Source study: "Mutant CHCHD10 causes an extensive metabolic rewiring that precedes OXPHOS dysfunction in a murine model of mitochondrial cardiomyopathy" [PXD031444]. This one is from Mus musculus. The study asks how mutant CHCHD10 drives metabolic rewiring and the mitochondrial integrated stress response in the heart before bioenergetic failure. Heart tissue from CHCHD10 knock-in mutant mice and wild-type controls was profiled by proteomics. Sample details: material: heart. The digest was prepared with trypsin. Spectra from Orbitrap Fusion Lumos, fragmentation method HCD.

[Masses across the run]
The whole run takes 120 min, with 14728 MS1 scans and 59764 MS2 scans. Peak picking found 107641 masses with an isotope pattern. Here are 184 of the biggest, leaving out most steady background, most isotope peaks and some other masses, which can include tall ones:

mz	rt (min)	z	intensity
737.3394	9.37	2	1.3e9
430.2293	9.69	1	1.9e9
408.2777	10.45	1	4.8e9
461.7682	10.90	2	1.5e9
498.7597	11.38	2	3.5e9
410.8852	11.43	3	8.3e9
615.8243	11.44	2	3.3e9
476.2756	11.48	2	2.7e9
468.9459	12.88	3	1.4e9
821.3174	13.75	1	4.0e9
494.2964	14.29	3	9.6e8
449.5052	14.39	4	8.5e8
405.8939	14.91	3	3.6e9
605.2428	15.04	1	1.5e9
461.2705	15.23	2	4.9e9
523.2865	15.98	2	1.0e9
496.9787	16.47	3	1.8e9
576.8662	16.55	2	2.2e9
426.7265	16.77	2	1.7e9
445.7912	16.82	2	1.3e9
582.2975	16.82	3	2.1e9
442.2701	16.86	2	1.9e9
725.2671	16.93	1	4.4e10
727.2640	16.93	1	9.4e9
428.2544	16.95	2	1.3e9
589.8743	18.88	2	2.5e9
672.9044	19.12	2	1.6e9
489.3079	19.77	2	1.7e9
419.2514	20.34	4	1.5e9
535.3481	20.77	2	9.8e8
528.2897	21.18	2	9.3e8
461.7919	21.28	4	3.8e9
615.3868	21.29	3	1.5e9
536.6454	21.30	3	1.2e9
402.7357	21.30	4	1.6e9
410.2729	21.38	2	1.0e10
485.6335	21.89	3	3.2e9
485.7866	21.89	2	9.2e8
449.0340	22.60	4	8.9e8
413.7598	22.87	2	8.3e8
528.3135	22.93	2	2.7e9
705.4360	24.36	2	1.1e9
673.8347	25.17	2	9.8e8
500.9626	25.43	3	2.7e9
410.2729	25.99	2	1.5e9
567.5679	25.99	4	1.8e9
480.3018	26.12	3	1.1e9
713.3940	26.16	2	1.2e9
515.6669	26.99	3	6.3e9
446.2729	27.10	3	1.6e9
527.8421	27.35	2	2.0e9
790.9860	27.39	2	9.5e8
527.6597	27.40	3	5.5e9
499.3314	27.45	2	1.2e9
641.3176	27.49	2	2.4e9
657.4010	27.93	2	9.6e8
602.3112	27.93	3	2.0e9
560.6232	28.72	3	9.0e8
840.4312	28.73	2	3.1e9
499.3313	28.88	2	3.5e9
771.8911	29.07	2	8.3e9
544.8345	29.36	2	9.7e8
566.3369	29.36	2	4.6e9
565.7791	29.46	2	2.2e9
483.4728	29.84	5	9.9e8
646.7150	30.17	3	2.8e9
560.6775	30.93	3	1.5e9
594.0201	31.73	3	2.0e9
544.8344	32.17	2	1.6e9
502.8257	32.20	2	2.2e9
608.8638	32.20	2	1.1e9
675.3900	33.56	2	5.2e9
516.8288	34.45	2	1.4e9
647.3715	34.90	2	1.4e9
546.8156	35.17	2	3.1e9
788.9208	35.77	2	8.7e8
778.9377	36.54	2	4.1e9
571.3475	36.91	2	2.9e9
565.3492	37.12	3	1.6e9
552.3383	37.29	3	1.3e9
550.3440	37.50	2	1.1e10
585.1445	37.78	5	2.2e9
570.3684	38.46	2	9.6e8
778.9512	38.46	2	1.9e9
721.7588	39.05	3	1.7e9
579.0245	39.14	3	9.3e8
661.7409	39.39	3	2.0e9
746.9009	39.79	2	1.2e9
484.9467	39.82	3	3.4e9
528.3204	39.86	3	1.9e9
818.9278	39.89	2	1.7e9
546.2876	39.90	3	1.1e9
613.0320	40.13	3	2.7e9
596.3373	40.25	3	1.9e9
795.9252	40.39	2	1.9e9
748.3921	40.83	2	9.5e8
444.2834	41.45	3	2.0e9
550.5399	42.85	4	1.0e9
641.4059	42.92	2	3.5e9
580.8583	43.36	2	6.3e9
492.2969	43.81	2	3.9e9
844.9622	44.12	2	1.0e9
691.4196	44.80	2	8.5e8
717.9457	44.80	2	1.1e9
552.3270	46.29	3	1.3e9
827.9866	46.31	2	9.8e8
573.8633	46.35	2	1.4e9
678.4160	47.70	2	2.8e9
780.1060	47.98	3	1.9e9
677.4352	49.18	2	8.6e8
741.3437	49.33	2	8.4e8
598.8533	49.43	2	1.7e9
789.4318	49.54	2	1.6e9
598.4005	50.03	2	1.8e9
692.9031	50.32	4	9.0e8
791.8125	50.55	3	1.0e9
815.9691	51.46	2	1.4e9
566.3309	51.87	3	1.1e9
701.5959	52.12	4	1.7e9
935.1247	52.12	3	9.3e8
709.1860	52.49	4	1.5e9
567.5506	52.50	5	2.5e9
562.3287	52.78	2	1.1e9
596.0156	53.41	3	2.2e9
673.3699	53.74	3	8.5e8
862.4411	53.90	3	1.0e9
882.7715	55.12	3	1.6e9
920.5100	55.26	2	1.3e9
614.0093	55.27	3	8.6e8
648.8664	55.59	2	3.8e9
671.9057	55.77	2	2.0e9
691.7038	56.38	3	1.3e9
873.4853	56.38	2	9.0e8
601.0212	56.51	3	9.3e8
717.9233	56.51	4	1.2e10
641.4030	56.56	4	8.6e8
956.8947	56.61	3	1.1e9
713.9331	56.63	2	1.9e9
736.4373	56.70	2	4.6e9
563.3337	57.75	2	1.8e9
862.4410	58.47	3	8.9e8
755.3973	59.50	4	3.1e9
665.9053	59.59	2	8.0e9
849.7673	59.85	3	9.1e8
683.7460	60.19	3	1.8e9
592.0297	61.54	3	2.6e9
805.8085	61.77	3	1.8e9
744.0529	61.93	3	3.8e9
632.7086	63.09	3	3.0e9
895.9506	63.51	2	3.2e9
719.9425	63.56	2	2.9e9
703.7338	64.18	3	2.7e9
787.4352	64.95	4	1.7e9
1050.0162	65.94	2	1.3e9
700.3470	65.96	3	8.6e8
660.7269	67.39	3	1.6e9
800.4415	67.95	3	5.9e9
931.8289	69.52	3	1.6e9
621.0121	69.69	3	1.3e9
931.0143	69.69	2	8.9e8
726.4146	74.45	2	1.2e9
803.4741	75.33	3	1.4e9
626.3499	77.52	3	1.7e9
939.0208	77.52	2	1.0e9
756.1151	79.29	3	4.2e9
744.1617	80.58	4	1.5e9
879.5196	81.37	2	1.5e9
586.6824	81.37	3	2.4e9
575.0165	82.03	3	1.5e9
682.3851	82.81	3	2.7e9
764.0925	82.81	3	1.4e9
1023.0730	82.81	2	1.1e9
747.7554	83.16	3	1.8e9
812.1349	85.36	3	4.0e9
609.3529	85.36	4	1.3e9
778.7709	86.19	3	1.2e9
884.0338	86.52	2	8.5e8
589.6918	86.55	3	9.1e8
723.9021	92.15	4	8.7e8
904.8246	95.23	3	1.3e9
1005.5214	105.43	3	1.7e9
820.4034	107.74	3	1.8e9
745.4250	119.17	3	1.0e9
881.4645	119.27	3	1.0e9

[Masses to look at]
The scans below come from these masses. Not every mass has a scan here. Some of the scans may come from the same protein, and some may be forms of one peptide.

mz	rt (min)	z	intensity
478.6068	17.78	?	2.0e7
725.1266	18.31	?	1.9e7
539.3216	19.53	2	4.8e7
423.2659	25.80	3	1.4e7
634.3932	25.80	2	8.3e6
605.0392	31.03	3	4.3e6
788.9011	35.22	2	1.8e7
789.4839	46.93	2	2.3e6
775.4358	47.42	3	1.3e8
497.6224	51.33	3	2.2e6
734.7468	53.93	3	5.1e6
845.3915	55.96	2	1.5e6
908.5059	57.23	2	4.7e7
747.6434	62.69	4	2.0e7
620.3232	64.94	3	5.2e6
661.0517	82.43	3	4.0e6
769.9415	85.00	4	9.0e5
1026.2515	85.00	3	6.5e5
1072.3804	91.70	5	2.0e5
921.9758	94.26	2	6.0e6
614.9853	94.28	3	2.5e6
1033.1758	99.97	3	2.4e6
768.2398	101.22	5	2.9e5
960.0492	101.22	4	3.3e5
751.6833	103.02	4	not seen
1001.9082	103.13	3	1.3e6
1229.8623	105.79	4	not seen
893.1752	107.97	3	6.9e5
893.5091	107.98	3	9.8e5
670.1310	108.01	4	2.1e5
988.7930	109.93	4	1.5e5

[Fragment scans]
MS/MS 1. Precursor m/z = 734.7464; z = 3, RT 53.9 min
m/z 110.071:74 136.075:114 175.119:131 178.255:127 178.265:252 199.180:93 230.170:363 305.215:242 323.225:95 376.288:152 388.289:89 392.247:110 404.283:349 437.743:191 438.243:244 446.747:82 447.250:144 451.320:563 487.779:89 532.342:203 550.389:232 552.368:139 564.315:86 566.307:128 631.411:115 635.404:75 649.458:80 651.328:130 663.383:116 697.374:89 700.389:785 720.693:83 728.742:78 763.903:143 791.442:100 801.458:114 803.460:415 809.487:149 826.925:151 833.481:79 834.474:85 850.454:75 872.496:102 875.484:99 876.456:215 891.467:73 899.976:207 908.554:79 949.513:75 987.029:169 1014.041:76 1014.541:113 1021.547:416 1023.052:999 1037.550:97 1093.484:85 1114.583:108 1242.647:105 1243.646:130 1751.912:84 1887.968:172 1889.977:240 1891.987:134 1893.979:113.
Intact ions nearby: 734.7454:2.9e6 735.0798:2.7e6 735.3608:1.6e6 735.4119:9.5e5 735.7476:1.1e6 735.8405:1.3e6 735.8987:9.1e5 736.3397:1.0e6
Peaks accounted for: 451.320 is y1, 550.389 is y2, 649.458 is y3, 809.487 is y4, 908.554 is y5, 700.389 is y9^2+, 899.976 is y13^2+, 404.283 is b1, 532.342 is b2, 631.411 is b3, 803.460 is b5, 566.307 is b8^2+, 697.374 is b10^2+, 826.925 is b12^2+, 1751.912 is b13, 876.456 is b13^2+, 891.467 is y13-17^2+, 1114.583 is b8-17, 376.288 is a1, 728.742 is prec-18^3+, 136.075 is immonium Y, 305.215 is intact tag
Peptide: [TMTpro]-VQVGDGRDYVC[Carbamidomethyl]VVK[TMTpro] (high, 99%)

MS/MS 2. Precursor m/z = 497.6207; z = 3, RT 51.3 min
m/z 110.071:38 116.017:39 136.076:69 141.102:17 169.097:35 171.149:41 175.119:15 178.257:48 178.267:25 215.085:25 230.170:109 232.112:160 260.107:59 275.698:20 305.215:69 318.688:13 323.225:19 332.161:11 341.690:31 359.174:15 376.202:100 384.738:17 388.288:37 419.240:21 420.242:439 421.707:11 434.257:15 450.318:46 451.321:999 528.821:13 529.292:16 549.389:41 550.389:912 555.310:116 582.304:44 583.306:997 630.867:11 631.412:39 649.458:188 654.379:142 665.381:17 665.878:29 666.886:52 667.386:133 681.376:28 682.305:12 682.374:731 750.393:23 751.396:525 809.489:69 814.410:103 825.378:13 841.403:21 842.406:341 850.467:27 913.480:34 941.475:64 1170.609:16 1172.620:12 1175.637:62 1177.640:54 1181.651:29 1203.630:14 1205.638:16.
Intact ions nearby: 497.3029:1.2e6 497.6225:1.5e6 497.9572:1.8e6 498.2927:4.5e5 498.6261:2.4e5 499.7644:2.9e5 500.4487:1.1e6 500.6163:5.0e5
Against scan 1, the neutral mass is about 711.38 Da lighter. Shared peaks include scan 1's y1, y2, y3 and y4.
Peaks accounted for: 451.321 is y1, 550.389 is y2, 275.698 is y2^2+, 649.458 is y3, 809.489 is y4, 420.242 is b1, 583.306 is b2, 682.374 is b3, 842.406 is b4, 941.475 is b5, 555.310 is a2, 654.379 is a3, 814.410 is a4, 913.480 is a5, 232.112 is int(VC[Carbamidomethyl]-28), 260.107 is int(VC[Carbamidomethyl]), 359.174 is int(VC[Carbamidomethyl]V), 136.076 is immonium Y, 305.215 is intact tag
Peptide: [TMTpro]-DYVC[Carbamidomethyl]VVK[TMTpro] (fairly high, 90%)

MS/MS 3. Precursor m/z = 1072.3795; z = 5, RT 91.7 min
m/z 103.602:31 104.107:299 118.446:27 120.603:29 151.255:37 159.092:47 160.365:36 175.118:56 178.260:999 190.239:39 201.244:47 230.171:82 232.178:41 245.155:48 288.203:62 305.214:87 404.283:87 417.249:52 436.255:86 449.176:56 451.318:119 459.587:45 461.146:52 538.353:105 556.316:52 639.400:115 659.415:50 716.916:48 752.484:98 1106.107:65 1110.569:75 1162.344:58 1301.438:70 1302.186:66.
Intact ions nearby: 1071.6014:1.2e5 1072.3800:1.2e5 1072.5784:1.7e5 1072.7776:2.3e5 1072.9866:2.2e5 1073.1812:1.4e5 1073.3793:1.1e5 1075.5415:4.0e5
Peaks accounted for: no ion series assigned
Peptide: no peptide assigned

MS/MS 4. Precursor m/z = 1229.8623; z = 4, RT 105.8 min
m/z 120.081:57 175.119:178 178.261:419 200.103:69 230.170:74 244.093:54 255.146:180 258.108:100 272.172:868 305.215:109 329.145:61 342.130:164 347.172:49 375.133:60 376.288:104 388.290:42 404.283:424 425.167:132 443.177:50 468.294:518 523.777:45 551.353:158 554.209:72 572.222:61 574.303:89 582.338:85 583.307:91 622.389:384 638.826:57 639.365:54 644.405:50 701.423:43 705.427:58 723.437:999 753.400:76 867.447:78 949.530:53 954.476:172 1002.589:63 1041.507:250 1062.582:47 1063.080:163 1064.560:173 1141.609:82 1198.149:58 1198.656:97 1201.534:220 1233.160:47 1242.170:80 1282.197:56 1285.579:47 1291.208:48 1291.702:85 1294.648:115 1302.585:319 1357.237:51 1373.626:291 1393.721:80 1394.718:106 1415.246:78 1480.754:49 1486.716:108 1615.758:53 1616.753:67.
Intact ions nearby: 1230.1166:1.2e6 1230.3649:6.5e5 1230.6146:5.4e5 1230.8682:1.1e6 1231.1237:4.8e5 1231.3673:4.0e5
Peaks accounted for: 175.119 is y1, 272.172 is y2, 468.294 is y4, 582.338 is y5, 639.365 is y6, 753.400 is y7, 867.447 is y8, 954.476 is y9, 1041.507 is y10, 1201.534 is y11, 1302.585 is y12, 1373.626 is y13, 1486.716 is y14, 1615.758 is y15, 404.283 is b1, 551.353 is b2, 622.389 is b3, 723.437 is b4, 949.530 is b6, 1064.560 is b7, 1294.648 is b9, 1393.721 is b10, 1480.754 is b11, 1062.582 is b14^2+, 1141.609 is b16^2+, 1198.149 is b17^2+, 1291.208 is b19^2+, 255.146 is y2-17, 705.427 is b4-18, 1233.160 is b18-17^2+, 1282.197 is b19-18^2+, 376.288 is a1, 200.103 is int(AQ), 244.093 is int(DQ), 258.108 is int(QE), 329.145 is int(AQE), 342.130 is int(PED), 347.172 is int(QFA), 375.133 is int(MDQ), 443.177 is int(TPED), 572.222 is int(PEDTE), 644.405 is int(PNK[TMTpro]), 701.423 is int(PNK[TMTpro]G), 120.081 is immonium F, 305.215 is intact tag, 1198.656 is b17^2+ isotope, 1291.702 is b19^2+ isotope, 1394.718 is b10 isotope, 1616.753 is y15 isotope
Peptide: [TMTpro]-VFATPEDTEVSPNK[TMTpro]GTLSVMDQFAQEIATC[Carbamidomethyl]SSNNGNPVPR (high, 99%)

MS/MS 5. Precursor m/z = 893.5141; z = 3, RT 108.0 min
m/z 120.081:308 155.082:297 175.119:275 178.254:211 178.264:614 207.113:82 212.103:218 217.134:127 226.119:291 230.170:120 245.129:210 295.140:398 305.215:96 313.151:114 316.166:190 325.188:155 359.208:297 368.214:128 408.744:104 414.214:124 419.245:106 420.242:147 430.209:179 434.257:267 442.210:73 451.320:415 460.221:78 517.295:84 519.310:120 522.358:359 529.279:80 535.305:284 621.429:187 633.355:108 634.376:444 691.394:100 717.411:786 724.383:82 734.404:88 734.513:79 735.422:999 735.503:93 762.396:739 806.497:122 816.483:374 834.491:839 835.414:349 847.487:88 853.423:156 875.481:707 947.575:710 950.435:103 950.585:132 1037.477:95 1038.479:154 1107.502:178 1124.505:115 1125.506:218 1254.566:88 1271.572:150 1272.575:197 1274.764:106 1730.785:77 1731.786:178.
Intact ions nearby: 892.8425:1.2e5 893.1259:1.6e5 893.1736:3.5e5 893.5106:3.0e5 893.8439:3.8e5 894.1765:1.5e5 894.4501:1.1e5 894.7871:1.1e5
Peaks accounted for: 451.320 is y1, 522.358 is y2, 621.429 is y3, 734.513 is y4, 950.585 is y6, 1274.764 is y9, 420.242 is b1, 519.310 is b2, 633.355 is b3, 762.396 is b4, 875.481 is b5, 734.404 is a4, 847.487 is a5, 316.166 is int(PFA), 325.188 is int(PNI), 430.209 is int(PFAN), 529.279 is int(PFANV), 120.081 is immonium F, 305.215 is intact tag
Peptide: [TMTpro]-DVNEIPFANVPNISELVAK[TMTpro] picked at isotope +1 (fairly high, 95%)

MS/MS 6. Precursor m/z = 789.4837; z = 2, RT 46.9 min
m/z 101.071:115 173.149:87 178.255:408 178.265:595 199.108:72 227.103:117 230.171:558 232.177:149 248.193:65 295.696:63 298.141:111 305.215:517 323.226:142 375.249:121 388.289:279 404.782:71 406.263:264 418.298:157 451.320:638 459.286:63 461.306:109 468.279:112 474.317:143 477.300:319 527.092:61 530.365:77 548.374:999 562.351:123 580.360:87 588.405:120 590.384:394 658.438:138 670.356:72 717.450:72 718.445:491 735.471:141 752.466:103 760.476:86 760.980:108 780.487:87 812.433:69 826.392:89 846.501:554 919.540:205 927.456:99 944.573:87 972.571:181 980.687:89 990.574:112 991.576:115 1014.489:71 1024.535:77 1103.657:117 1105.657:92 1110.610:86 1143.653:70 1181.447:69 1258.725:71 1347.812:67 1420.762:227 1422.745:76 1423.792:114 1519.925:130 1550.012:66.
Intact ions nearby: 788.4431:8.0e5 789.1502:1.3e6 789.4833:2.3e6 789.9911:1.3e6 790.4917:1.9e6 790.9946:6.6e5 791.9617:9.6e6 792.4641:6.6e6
Peaks accounted for: no ion series assigned
Peptide: unidentified

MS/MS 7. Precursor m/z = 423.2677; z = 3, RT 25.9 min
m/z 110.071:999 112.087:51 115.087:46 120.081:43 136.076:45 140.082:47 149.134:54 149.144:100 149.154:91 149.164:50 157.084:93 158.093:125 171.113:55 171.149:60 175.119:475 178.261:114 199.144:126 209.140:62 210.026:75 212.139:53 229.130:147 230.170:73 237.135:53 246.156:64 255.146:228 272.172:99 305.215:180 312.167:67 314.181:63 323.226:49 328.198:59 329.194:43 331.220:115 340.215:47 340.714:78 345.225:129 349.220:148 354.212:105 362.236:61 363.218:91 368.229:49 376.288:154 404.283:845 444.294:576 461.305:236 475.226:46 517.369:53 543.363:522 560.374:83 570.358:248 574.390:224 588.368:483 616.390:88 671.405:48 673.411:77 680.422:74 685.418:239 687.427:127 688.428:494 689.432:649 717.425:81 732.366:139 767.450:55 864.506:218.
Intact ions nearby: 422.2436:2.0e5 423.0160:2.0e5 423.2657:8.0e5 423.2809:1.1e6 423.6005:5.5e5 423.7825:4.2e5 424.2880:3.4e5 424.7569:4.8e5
Peaks accounted for: 175.119 is y1, 246.156 is y2, 345.225 is y3, 444.294 is y4, 543.363 is y5, 680.422 is y6, 340.714 is y6^2+, 767.450 is y7, 864.506 is y8, 404.283 is b1, 588.368 is b3, 363.218 is b4^2+, 158.093 is y1-17, 229.130 is y2-17, 328.198 is y3-17, 570.358 is b3-18, 354.212 is b4-18^2+, 376.288 is a1, 560.374 is a3, 171.113 is int(VA), 171.149 is int(VV-28), 199.144 is int(VV), 209.140 is int(HV-28), 237.135 is int(HV), 110.071 is immonium H, 112.087 is immonium R-17, 305.215 is intact tag
Peptide: [TMTpro]-VPSHVVVAR (high, 99%)

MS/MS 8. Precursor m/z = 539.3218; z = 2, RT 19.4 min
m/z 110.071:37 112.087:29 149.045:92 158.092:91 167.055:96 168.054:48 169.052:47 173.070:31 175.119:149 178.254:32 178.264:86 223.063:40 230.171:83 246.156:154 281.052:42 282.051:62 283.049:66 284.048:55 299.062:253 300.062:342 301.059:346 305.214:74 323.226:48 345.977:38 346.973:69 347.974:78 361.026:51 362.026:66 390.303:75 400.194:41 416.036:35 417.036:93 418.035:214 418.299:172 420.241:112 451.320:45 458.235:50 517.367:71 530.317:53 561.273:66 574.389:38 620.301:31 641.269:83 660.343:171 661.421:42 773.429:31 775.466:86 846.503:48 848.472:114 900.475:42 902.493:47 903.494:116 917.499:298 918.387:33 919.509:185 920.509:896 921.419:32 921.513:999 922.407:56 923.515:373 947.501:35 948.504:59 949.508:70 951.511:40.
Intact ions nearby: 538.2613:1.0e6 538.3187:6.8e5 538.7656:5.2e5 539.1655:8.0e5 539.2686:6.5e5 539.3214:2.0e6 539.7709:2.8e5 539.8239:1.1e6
Peaks accounted for: 175.119 is y1, 561.273 is y6, 660.343 is y7, 418.299 is b1, 517.367 is b2, 574.389 is b3, 661.421 is b4, 775.466 is b5, 846.503 is b6, 158.092 is y1-17, 400.194 is y4-17, 390.303 is a1, 530.317 is prec-18^2+, 112.087 is immonium R-17, 305.214 is intact tag
Peptide: [TMTpro]-IVGSNAGR (fairly high, 90%)

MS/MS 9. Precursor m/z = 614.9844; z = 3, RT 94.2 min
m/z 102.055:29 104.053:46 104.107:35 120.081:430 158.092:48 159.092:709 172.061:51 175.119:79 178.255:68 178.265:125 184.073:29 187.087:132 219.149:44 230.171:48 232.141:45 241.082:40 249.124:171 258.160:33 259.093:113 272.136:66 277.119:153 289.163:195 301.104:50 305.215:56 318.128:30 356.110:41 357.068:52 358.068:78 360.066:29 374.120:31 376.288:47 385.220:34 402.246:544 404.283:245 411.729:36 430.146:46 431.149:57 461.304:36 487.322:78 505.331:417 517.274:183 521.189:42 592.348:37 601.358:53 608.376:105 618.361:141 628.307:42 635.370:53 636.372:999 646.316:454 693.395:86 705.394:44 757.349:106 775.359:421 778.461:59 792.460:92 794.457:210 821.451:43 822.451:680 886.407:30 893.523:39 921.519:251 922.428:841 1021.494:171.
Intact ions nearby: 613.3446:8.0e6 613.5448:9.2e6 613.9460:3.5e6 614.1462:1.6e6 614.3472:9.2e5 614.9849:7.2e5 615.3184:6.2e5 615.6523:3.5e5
Peaks accounted for: 175.119 is y1, 232.141 is y2, 289.163 is y3, 402.246 is y4, 517.274 is y5, 646.316 is y6, 775.359 is y7, 922.428 is y8, 1021.494 is y9, 404.283 is b1, 505.331 is b2, 636.372 is b3, 822.451 is b4, 921.519 is b5, 158.092 is y1-17, 272.136 is y3-17, 385.220 is y4-17, 628.307 is y6-18, 757.349 is y7-18, 487.322 is b2-18, 618.361 is b3-18, 376.288 is a1, 608.376 is a3, 794.457 is a4, 893.523 is a5, 241.082 is int(EE-18), 249.124 is int(FE-28), 259.093 is int(EE), 277.119 is int(FE), 318.128 is int(MW), 356.110 is int(EED-18), 374.120 is int(EED), 521.189 is int(FEED), 102.055 is immonium E, 104.053 is immonium M, 120.081 is immonium F, 159.092 is immonium W, 305.215 is intact tag
Peptide: [TMTpro]-VTMWVFEEDIGGR (high, 99%)

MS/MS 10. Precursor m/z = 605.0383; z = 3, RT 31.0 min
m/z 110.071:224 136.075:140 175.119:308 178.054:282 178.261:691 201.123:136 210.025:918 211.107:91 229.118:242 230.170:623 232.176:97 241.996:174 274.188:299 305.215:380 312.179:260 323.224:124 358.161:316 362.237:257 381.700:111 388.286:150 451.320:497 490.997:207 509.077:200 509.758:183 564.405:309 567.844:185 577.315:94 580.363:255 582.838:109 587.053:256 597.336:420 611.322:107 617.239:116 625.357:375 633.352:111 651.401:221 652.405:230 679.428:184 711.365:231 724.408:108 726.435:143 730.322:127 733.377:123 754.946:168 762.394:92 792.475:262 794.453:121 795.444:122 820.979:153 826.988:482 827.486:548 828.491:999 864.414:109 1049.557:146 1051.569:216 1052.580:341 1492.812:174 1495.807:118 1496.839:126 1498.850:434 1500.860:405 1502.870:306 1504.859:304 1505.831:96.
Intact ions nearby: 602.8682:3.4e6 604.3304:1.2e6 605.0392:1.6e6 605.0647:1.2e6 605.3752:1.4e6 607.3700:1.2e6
Peaks accounted for: 451.320 is y1, 564.405 is y2, 679.428 is y3, 794.453 is y4, 726.435 is y7^2+, 362.237 is b1, 567.844 is b5^2+, 625.357 is b6^2+, 274.188 is y2-17^2+, 305.215 is intact tag
Peptide: [TMTpro]-GPQK[TMTpro]DDLK[TMTpro] (medium, 80%); [TMTpro]-GPK[TMTpro]NEVEK[TMTpro] (very low, 10%)

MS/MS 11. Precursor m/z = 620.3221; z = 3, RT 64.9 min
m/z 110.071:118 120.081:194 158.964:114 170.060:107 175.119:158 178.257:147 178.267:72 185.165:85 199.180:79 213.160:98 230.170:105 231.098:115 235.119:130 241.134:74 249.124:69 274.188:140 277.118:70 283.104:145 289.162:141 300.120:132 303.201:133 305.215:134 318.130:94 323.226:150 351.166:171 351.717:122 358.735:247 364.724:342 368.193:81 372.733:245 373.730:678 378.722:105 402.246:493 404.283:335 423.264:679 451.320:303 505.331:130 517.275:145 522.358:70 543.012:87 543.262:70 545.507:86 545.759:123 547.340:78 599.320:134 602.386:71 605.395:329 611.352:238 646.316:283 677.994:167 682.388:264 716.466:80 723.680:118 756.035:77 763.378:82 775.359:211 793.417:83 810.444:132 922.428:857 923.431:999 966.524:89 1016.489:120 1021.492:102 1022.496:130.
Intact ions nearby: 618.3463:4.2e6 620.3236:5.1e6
Relative to scan 9, this peptide measures about 16.01 Da heavier. The peaks in common include that scan's y1, y3, y4, y5, y6, y7, y8 and y9.
Peaks accounted for: 175.119 is y1, 289.162 is y3, 402.246 is y4, 517.275 is y5, 646.316 is y6, 775.359 is y7, 922.428 is y8, 1021.492 is y9, 404.283 is b1, 505.331 is b2, 120.081 is immonium F, 305.215 is intact tag, 923.431 is y8 isotope, 1022.496 is y9 isotope
Peptide: [TMTpro]-VTM[Oxidation]WVFEEDIGGR (fairly high, 90%)

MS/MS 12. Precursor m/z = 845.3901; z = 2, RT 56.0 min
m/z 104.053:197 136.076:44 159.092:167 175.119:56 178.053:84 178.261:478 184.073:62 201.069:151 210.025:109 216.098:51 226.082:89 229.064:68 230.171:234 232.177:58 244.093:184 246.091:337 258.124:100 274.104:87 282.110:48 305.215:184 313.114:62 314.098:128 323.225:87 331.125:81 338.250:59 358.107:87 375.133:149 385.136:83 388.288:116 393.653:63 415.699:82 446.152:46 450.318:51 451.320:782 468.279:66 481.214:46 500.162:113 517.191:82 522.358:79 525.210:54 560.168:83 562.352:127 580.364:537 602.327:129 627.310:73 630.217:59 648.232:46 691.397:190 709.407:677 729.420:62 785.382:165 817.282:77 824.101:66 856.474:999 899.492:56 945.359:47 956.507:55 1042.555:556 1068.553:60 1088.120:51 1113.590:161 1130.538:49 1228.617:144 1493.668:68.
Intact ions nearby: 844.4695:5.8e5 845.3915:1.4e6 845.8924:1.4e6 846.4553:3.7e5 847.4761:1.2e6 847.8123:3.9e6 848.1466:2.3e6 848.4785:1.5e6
Peaks accounted for: 451.320 is y1, 580.364 is y2, 709.407 is y3, 856.474 is y4, 1042.555 is y5, 1113.590 is y6, 1228.617 is y7, 246.091 is b2, 375.133 is b3, 648.232 is b6, 562.352 is y2-18, 691.397 is y3-18, 229.064 is b2-17, 358.107 is b3-17, 560.168 is b5-17, 630.217 is b6-18, 817.282 is b7-17, 216.098 is int(NE-28), 226.082 is int(NE-18), 244.093 is int(NE), 258.124 is int(AW), 274.104 is int(SDA), 313.114 is int(NES-18), 331.125 is int(NES), 446.152 is int(NESD), 104.053 is immonium M, 159.092 is immonium W, 305.215 is intact tag
Peptide: MNESDAWFEEK[TMTpro] (high, 99%)

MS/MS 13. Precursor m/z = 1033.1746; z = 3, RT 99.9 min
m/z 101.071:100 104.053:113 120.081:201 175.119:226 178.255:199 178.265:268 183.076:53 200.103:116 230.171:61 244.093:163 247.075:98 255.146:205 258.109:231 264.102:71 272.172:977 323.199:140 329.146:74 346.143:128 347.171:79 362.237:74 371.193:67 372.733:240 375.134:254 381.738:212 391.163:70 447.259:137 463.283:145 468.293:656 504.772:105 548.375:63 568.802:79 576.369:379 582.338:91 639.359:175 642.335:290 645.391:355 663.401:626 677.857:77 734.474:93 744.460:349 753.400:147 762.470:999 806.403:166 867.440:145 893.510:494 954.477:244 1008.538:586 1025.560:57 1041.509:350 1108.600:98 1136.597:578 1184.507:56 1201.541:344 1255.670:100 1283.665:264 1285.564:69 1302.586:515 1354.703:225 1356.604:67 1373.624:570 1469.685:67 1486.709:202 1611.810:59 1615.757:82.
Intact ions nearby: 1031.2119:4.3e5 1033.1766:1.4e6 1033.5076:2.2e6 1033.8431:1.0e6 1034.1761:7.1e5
Relative to scan 4, this peptide measures about 1818.92 Da lighter. Recurring here: scan 4's y8, y9, y10, y11, y12, y13, y14 and y15.
Peaks accounted for: 175.119 is y1, 272.172 is y2, 468.293 is y4, 582.338 is y5, 639.359 is y6, 753.400 is y7, 867.440 is y8, 954.477 is y9, 1041.509 is y10, 1201.541 is y11, 1302.586 is y12, 1373.624 is y13, 1486.709 is y14, 1615.757 is y15, 362.237 is b1, 463.283 is b2, 576.369 is b3, 663.401 is b4, 762.470 is b5, 893.510 is b6, 1008.538 is b7, 1136.597 is b8, 1283.665 is b9, 1354.703 is b10, 1611.810 is b12, 255.146 is y2-17, 1184.507 is y11-17, 1285.564 is y12-17, 1356.604 is y13-17, 1469.685 is y14-17, 645.391 is b4-18, 744.460 is b5-18, 548.375 is a3, 734.474 is a5, 1108.600 is a8, 1255.670 is a9, 200.103 is int(AQ), 244.093 is int(DQ), 247.075 is int(MD), 258.109 is int(QE), 329.146 is int(AQE), 346.143 is int(VMD), 347.171 is int(QFA), 371.193 is int(QEI), 375.134 is int(MDQ), 391.163 is int(DQF), 101.071 is immonium Q, 104.053 is immonium M, 120.081 is immonium F
Peptide: [TMTpro]-GTLSVMDQFAQEIATC[Carbamidomethyl]SSNNGNPVPR (high, 99%)

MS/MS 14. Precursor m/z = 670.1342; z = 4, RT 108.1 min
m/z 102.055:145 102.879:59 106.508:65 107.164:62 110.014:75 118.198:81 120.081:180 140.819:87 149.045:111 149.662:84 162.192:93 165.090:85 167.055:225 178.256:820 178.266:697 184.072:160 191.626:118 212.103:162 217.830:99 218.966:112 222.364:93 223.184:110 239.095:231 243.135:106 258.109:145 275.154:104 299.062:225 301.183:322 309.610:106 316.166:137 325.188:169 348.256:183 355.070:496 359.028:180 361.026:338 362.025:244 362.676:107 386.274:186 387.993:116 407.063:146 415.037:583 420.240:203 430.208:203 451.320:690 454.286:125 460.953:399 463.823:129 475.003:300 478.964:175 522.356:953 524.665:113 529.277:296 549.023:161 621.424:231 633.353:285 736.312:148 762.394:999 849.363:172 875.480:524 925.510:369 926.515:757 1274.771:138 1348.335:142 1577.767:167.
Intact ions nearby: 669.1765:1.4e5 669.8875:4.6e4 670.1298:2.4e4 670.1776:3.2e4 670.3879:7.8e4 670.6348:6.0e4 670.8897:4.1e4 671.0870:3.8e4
Peaks accounted for: 451.320 is y1, 522.356 is y2, 621.424 is y3, 1274.771 is y9, 420.240 is b1, 633.353 is b3, 762.394 is b4, 875.480 is b5, 316.166 is int(PFA), 325.188 is int(PNI), 430.208 is int(PFAN), 529.277 is int(PFANV), 102.055 is immonium E, 120.081 is immonium F
Peptide: [TMTpro]-DVNEIPFANVPNISELVAK[TMTpro] (fairly high, 90%)

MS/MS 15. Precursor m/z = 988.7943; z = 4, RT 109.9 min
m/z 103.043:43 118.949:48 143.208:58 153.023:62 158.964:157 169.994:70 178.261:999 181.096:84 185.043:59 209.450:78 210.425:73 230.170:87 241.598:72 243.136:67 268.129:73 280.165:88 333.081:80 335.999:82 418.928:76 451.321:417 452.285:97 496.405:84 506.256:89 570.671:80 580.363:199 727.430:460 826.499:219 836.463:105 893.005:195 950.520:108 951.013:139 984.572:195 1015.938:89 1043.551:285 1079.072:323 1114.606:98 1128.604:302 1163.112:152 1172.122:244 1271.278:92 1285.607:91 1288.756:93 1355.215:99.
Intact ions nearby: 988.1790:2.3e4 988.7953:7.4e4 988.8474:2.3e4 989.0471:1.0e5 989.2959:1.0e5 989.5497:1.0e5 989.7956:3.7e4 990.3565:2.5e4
Peaks accounted for: 451.321 is y1, 580.363 is y2, 727.430 is y3, 826.499 is y4, 984.572 is y6, 452.285 is b1, 836.463 is b10^2+, 893.005 is b11^2+, 950.520 is b12^2+, 1043.551 is b14^2+, 1079.072 is b15^2+, 1128.604 is b16^2+, 1172.122 is b17^2+, 1163.112 is b17-18^2+, 1355.215 is b21-18^2+, 951.013 is b12^2+ isotope
Peptide: [TMTpro]-FNGSTEALDK[TMTpro]LDADAVSPTVSQLSAVFEK[TMTpro] (fairly high, 90%)

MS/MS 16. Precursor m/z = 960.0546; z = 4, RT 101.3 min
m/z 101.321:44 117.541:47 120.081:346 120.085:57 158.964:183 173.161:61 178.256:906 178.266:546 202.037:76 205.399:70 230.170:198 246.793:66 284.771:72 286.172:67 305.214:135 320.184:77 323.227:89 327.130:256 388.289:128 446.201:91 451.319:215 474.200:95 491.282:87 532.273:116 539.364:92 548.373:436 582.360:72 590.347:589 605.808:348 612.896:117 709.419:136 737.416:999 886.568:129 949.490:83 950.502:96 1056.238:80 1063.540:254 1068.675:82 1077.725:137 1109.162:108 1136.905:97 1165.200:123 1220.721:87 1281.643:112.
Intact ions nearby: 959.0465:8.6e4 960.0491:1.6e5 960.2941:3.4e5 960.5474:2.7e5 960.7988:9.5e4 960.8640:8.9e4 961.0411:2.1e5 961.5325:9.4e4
Peaks accounted for: 451.319 is y1, 548.373 is y2, 1077.725 is y4, 539.364 is y4^2+, 612.896 is y5^2+, 886.568 is y7^2+, 1165.200 is y12^2+, 491.282 is b2, 590.347 is b3, 737.416 is b4, 949.490 is b6, 1063.540 is b7, 1281.643 is b9, 1220.721 is y13-17^2+, 709.419 is a4, 327.130 is int(PDN), 474.200 is int(FPDN), 120.081 is immonium F, 305.214 is intact tag, 950.502 is b6 isotope
Peptide: [TMTpro]-EGVFPDNFAVQISELDK[TMTpro]DFPK[TMTpro]PK[TMTpro] (fairly high, 90%)

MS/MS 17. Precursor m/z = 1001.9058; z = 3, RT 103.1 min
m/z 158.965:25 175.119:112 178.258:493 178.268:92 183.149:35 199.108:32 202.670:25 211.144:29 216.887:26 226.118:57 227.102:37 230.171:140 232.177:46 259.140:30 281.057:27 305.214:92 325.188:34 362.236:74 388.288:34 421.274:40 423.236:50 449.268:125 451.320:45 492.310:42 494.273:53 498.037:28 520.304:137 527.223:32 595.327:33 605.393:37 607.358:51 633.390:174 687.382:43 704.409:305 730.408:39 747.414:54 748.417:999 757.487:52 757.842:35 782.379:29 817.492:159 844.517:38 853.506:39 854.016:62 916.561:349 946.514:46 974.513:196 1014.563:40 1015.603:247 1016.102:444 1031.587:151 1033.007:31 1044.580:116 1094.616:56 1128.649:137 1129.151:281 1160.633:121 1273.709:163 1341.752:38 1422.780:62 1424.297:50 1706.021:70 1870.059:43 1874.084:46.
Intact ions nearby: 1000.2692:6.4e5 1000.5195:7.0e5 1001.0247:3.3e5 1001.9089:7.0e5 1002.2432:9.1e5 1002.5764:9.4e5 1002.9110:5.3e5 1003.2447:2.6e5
Peaks accounted for: 175.119 is y1, 423.236 is y3, 494.273 is y4, 607.358 is y5, 704.409 is y6, 817.492 is y7, 916.561 is y8, 1031.587 is y9, 1160.633 is y10, 1273.709 is y11, 1706.021 is y12, 853.506 is y12^2+, 1015.603 is y15^2+, 1128.649 is y17^2+, 362.236 is b1, 449.268 is b2, 520.304 is b3, 633.390 is b4, 748.417 is b5, 974.513 is b7, 1044.580 is b14^2+, 259.140 is y2-17, 687.382 is y6-17, 1014.563 is y9-17, 730.408 is b5-18, 421.274 is a2, 492.310 is a3, 605.393 is a4, 946.514 is a7, 183.149 is int(LP-28), 199.108 is int(PE-28), 211.144 is int(LP), 226.118 is int(PQ), 227.102 is int(PE), 325.188 is int(PQV), 757.487 is int(PQVK[TMTpro]), 305.214 is intact tag, 1016.102 is y15^2+ isotope, 1129.151 is y17^2+ isotope
Peptide: [TMTpro]-GSALDPEPQVK[TMTpro]LEDVLPLAFTR (high, 99%)

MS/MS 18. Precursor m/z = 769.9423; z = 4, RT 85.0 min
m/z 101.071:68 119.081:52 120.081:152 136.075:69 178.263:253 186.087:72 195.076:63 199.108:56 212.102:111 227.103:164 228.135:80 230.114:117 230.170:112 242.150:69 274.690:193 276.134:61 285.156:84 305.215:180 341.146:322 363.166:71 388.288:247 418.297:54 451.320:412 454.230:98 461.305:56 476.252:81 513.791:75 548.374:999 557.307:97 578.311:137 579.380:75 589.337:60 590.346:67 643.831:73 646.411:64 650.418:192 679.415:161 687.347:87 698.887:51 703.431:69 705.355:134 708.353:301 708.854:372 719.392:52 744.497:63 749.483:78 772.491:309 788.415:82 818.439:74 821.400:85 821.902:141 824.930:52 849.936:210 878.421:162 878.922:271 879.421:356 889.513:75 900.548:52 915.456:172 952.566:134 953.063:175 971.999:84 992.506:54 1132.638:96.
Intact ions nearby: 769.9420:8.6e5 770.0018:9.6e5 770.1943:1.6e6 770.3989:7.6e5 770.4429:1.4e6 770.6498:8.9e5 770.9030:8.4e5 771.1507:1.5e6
Peaks accounted for: 451.320 is y1, 548.374 is y2, 274.690 is y2^2+, 679.415 is y3, 1132.638 is y7, 952.566 is y11^2+, 230.114 is b2, 705.355 is b6, 818.439 is b7, 212.102 is b2-18, 687.347 is b6-18, 285.156 is int(VQG), 341.146 is int(PNE), 363.166 is int(QSF), 454.230 is int(PNEI), 476.252 is int(SFQL), 772.491 is int(PELK[TMTpro]), 101.071 is immonium Q, 120.081 is immonium F, 305.215 is intact tag, 953.063 is y11^2+ isotope
Peptide: TQSFQLIVQGAPELK[TMTpro]PNEIMPK[TMTpro] (fairly high, 90%)

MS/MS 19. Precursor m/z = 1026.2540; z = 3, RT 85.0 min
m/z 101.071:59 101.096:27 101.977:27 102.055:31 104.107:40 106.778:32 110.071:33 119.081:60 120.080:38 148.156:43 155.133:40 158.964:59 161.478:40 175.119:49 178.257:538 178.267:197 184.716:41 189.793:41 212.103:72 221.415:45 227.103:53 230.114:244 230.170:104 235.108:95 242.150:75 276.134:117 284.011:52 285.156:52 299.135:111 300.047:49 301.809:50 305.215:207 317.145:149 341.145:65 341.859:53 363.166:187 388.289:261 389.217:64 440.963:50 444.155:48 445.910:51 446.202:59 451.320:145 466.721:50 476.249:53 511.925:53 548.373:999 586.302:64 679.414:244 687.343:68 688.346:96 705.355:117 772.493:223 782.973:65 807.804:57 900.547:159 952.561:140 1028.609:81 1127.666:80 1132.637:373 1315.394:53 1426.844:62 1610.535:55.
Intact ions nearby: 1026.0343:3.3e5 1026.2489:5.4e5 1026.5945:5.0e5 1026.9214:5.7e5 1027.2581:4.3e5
Same neutral mass as scan 18, in a different charge state and at about the same time. Recurring here: scan 18's b2, b6, y1, y2, y3, y7 and y11^2+.
Peaks accounted for: 451.320 is y1, 548.373 is y2, 679.414 is y3, 1132.637 is y7, 782.973 is y8^2+, 952.561 is y11^2+, 230.114 is b2, 317.145 is b3, 705.355 is b6, 212.103 is b2-18, 299.135 is b3-18, 446.202 is b4-18, 687.343 is b6-18, 227.103 is int(PE), 235.108 is int(SF), 242.150 is int(QL), 276.134 is int(FQ), 285.156 is int(VQG), 341.145 is int(PNE), 363.166 is int(QSF), 389.217 is int(FQL), 476.249 is int(SFQL), 772.493 is int(PELK[TMTpro]), 101.071 is immonium Q, 102.055 is immonium E, 120.080 is immonium F, 305.215 is intact tag
Peptide: TQSFQLIVQGAPELK[TMTpro]PNEIMPK[TMTpro] (fairly high, 90%)

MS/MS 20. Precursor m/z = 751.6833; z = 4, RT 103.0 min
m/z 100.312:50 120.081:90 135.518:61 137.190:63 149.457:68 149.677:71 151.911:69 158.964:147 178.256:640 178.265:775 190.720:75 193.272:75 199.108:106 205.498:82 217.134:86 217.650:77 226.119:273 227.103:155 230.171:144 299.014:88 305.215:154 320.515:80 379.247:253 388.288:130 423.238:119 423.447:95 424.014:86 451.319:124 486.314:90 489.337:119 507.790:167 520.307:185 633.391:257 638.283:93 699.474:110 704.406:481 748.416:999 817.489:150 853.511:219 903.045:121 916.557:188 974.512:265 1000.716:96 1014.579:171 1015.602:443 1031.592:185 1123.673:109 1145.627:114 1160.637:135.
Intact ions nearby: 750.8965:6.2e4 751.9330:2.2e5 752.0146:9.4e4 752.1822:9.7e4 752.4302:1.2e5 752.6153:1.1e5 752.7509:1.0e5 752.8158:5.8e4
Same neutral mass as scan 17, at another charge and at about the same time. Shared peaks include that scan's y3, y6, y7, y8, y9, y10, y12^2+ and y15^2+.
Peaks accounted for: 423.238 is y3, 704.406 is y6, 817.489 is y7, 916.557 is y8, 1031.592 is y9, 1160.637 is y10, 853.511 is y12^2+, 903.045 is y13^2+, 1015.602 is y15^2+, 520.307 is b3, 633.391 is b4, 748.416 is b5, 974.512 is b7, 1014.579 is y9-17, 507.790 is y9-17^2+, 199.108 is int(PE-28), 226.119 is int(PQ), 227.103 is int(PE), 120.081 is immonium F, 305.215 is intact tag
Peptide: [TMTpro]-GSALDPEPQVK[TMTpro]LEDVLPLAFTR (high, 99%)

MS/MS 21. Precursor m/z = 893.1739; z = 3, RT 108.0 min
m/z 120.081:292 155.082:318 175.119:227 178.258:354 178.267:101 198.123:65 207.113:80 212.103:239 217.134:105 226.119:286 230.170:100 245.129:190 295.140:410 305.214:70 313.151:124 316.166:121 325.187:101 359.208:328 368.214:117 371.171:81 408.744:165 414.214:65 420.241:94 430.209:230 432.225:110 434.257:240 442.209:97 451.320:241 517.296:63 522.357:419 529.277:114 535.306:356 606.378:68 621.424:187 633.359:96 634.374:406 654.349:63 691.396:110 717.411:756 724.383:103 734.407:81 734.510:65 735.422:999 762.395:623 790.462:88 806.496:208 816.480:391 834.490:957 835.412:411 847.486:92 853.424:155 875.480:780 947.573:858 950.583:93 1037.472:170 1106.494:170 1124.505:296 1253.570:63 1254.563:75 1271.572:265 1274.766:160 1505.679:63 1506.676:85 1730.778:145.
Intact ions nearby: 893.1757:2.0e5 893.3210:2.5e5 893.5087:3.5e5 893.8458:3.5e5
The same neutral mass as scan 14, in a different charge state and at about the same time. The peaks in common include that scan's b1, b3, b4, b5, y1, y2, y3 and y9.
Peaks accounted for: 451.320 is y1, 522.357 is y2, 621.424 is y3, 734.510 is y4, 950.583 is y6, 1274.766 is y9, 420.241 is b1, 633.359 is b3, 762.395 is b4, 875.480 is b5, 847.486 is a5, 316.166 is int(PFA), 325.187 is int(PNI), 430.209 is int(PFAN), 432.225 is int(FANV), 529.277 is int(PFANV), 654.349 is int(PNISEL), 120.081 is immonium F, 305.214 is intact tag
Peptide: [TMTpro]-DVNEIPFANVPNISELVAK[TMTpro] (high, 99%)

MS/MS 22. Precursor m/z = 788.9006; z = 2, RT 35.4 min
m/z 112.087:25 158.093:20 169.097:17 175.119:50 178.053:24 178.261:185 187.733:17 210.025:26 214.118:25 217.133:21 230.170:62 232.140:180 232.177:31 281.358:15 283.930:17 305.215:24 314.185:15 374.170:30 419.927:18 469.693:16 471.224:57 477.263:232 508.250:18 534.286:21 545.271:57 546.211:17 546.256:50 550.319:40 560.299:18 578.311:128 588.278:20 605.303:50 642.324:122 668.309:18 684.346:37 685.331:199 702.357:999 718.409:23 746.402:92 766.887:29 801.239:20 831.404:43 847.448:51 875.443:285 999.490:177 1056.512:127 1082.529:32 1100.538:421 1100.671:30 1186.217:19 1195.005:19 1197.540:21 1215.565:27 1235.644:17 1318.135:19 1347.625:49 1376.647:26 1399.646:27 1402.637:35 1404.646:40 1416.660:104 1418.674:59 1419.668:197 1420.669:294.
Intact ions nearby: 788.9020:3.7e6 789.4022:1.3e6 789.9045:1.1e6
Peaks accounted for: 175.119 is y1, 232.140 is y2, 508.250 is y4, 605.303 is y5, 702.357 is y6, 831.404 is y7, 999.490 is y9, 1100.538 is y10, 1215.565 is y11, 477.263 is b2, 578.311 is b3, 746.402 is b5, 875.443 is b6, 158.093 is y1-17, 588.278 is y5-17, 684.346 is y6-18, 685.331 is y6-17, 1082.529 is y10-18, 560.299 is b3-18, 550.319 is a3, 718.409 is a5, 847.448 is a6, 169.097 is int(PA), 374.170 is int(PFE), 471.224 is int(EPPF), 112.087 is immonium R-17, 305.215 is intact tag
Peptide: [TMTpro]-GDTPAEPPFEGR (high, 99%)

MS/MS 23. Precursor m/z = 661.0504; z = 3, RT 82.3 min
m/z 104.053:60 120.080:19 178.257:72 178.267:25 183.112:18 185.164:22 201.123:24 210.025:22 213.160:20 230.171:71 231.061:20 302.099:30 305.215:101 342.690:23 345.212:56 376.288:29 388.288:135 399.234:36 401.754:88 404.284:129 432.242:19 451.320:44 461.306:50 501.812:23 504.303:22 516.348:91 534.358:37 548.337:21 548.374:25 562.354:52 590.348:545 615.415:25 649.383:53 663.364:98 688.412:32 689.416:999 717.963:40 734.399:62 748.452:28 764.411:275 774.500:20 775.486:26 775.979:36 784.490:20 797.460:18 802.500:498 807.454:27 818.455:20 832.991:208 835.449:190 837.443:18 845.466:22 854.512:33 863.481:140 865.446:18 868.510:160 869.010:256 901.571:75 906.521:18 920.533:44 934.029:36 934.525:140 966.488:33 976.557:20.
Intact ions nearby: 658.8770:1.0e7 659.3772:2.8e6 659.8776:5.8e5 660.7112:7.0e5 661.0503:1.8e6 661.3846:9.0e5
Peaks accounted for: no ion series assigned
Peptide: no reliable match

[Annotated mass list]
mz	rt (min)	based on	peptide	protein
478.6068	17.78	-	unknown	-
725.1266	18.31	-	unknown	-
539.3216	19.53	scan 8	[TMTpro]-IVGSNAGR	Gpd1
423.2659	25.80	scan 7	[TMTpro]-VPSHVVVAR	Inhca
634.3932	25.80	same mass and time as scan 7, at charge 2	[TMTpro]-VPSHVVVAR	Inhca
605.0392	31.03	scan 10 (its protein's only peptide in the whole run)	[TMTpro]-GPQK[TMTpro]DDLK[TMTpro] (uncertain)	Cuedc2, if the peptide is right (rests on one peptide)
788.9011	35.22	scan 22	[TMTpro]-GDTPAEPPFEGR	Bcam
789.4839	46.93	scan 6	unknown	-
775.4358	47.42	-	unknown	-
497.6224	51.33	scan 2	[TMTpro]-DYVC[Carbamidomethyl]VVK[TMTpro]	Bcam
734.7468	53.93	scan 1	[TMTpro]-VQVGDGRDYVC[Carbamidomethyl]VVK[TMTpro]	Bcam
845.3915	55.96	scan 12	MNESDAWFEEK[TMTpro]	Snx2
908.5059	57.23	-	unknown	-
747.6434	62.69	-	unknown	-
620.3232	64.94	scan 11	[TMTpro]-VTM[Oxidation]WVFEEDIGGR	Gpd1
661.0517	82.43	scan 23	unknown	-
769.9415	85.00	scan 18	TQSFQLIVQGAPELK[TMTpro]PNEIMPK[TMTpro]	Bcam
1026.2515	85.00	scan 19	TQSFQLIVQGAPELK[TMTpro]PNEIMPK[TMTpro]	Bcam
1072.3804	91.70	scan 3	unknown	-
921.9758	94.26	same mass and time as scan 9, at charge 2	[TMTpro]-VTMWVFEEDIGGR	Gpd1
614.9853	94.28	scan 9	[TMTpro]-VTMWVFEEDIGGR	Gpd1
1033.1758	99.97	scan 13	[TMTpro]-GTLSVMDQFAQEIATC[Carbamidomethyl]SSNNGNPVPR	Bcam
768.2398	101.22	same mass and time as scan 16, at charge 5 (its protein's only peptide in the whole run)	[TMTpro]-EGVFPDNFAVQISELDK[TMTpro]DFPK[TMTpro]PK[TMTpro]	Cd2ap (rests on one peptide)
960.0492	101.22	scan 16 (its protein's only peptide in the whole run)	[TMTpro]-EGVFPDNFAVQISELDK[TMTpro]DFPK[TMTpro]PK[TMTpro]	Cd2ap (rests on one peptide)
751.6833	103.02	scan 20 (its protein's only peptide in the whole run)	[TMTpro]-GSALDPEPQVK[TMTpro]LEDVLPLAFTR	Hp1bp3 (rests on one peptide)
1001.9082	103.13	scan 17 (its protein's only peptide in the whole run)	[TMTpro]-GSALDPEPQVK[TMTpro]LEDVLPLAFTR	Hp1bp3 (rests on one peptide)
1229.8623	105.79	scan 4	[TMTpro]-VFATPEDTEVSPNK[TMTpro]GTLSVMDQFAQEIATC[Carbamidomethyl]SSNNGNPVPR	Bcam
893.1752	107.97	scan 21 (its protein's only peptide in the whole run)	[TMTpro]-DVNEIPFANVPNISELVAK[TMTpro]	Parp4 (rests on one peptide)
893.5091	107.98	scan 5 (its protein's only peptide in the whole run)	[TMTpro]-DVNEIPFANVPNISELVAK[TMTpro] picked at isotope +1	Parp4 (rests on one peptide)
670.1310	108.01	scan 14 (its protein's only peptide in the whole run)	[TMTpro]-DVNEIPFANVPNISELVAK[TMTpro]	Parp4 (rests on one peptide)
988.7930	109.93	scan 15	[TMTpro]-FNGSTEALDK[TMTpro]LDADAVSPTVSQLSAVFEK[TMTpro]	Ppp1r9b

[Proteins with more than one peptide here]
- Scans 1, 2, 4, 13, 18, 19 and 22: 6 peptides of Basal cell adhesion molecule (Bcam, Q9R069). These scans cover residues 108-121, 136-175, 431-452 and 483-494 of its 622 residues.
- Scans 8, 9 and 11: 2 peptides of Glycerol-3-phosphate dehydrogenase [NAD(+)], cytoplasmic (Gpd1, P13707). These scans cover residues 21-28 and 36-48 of its 349 residues.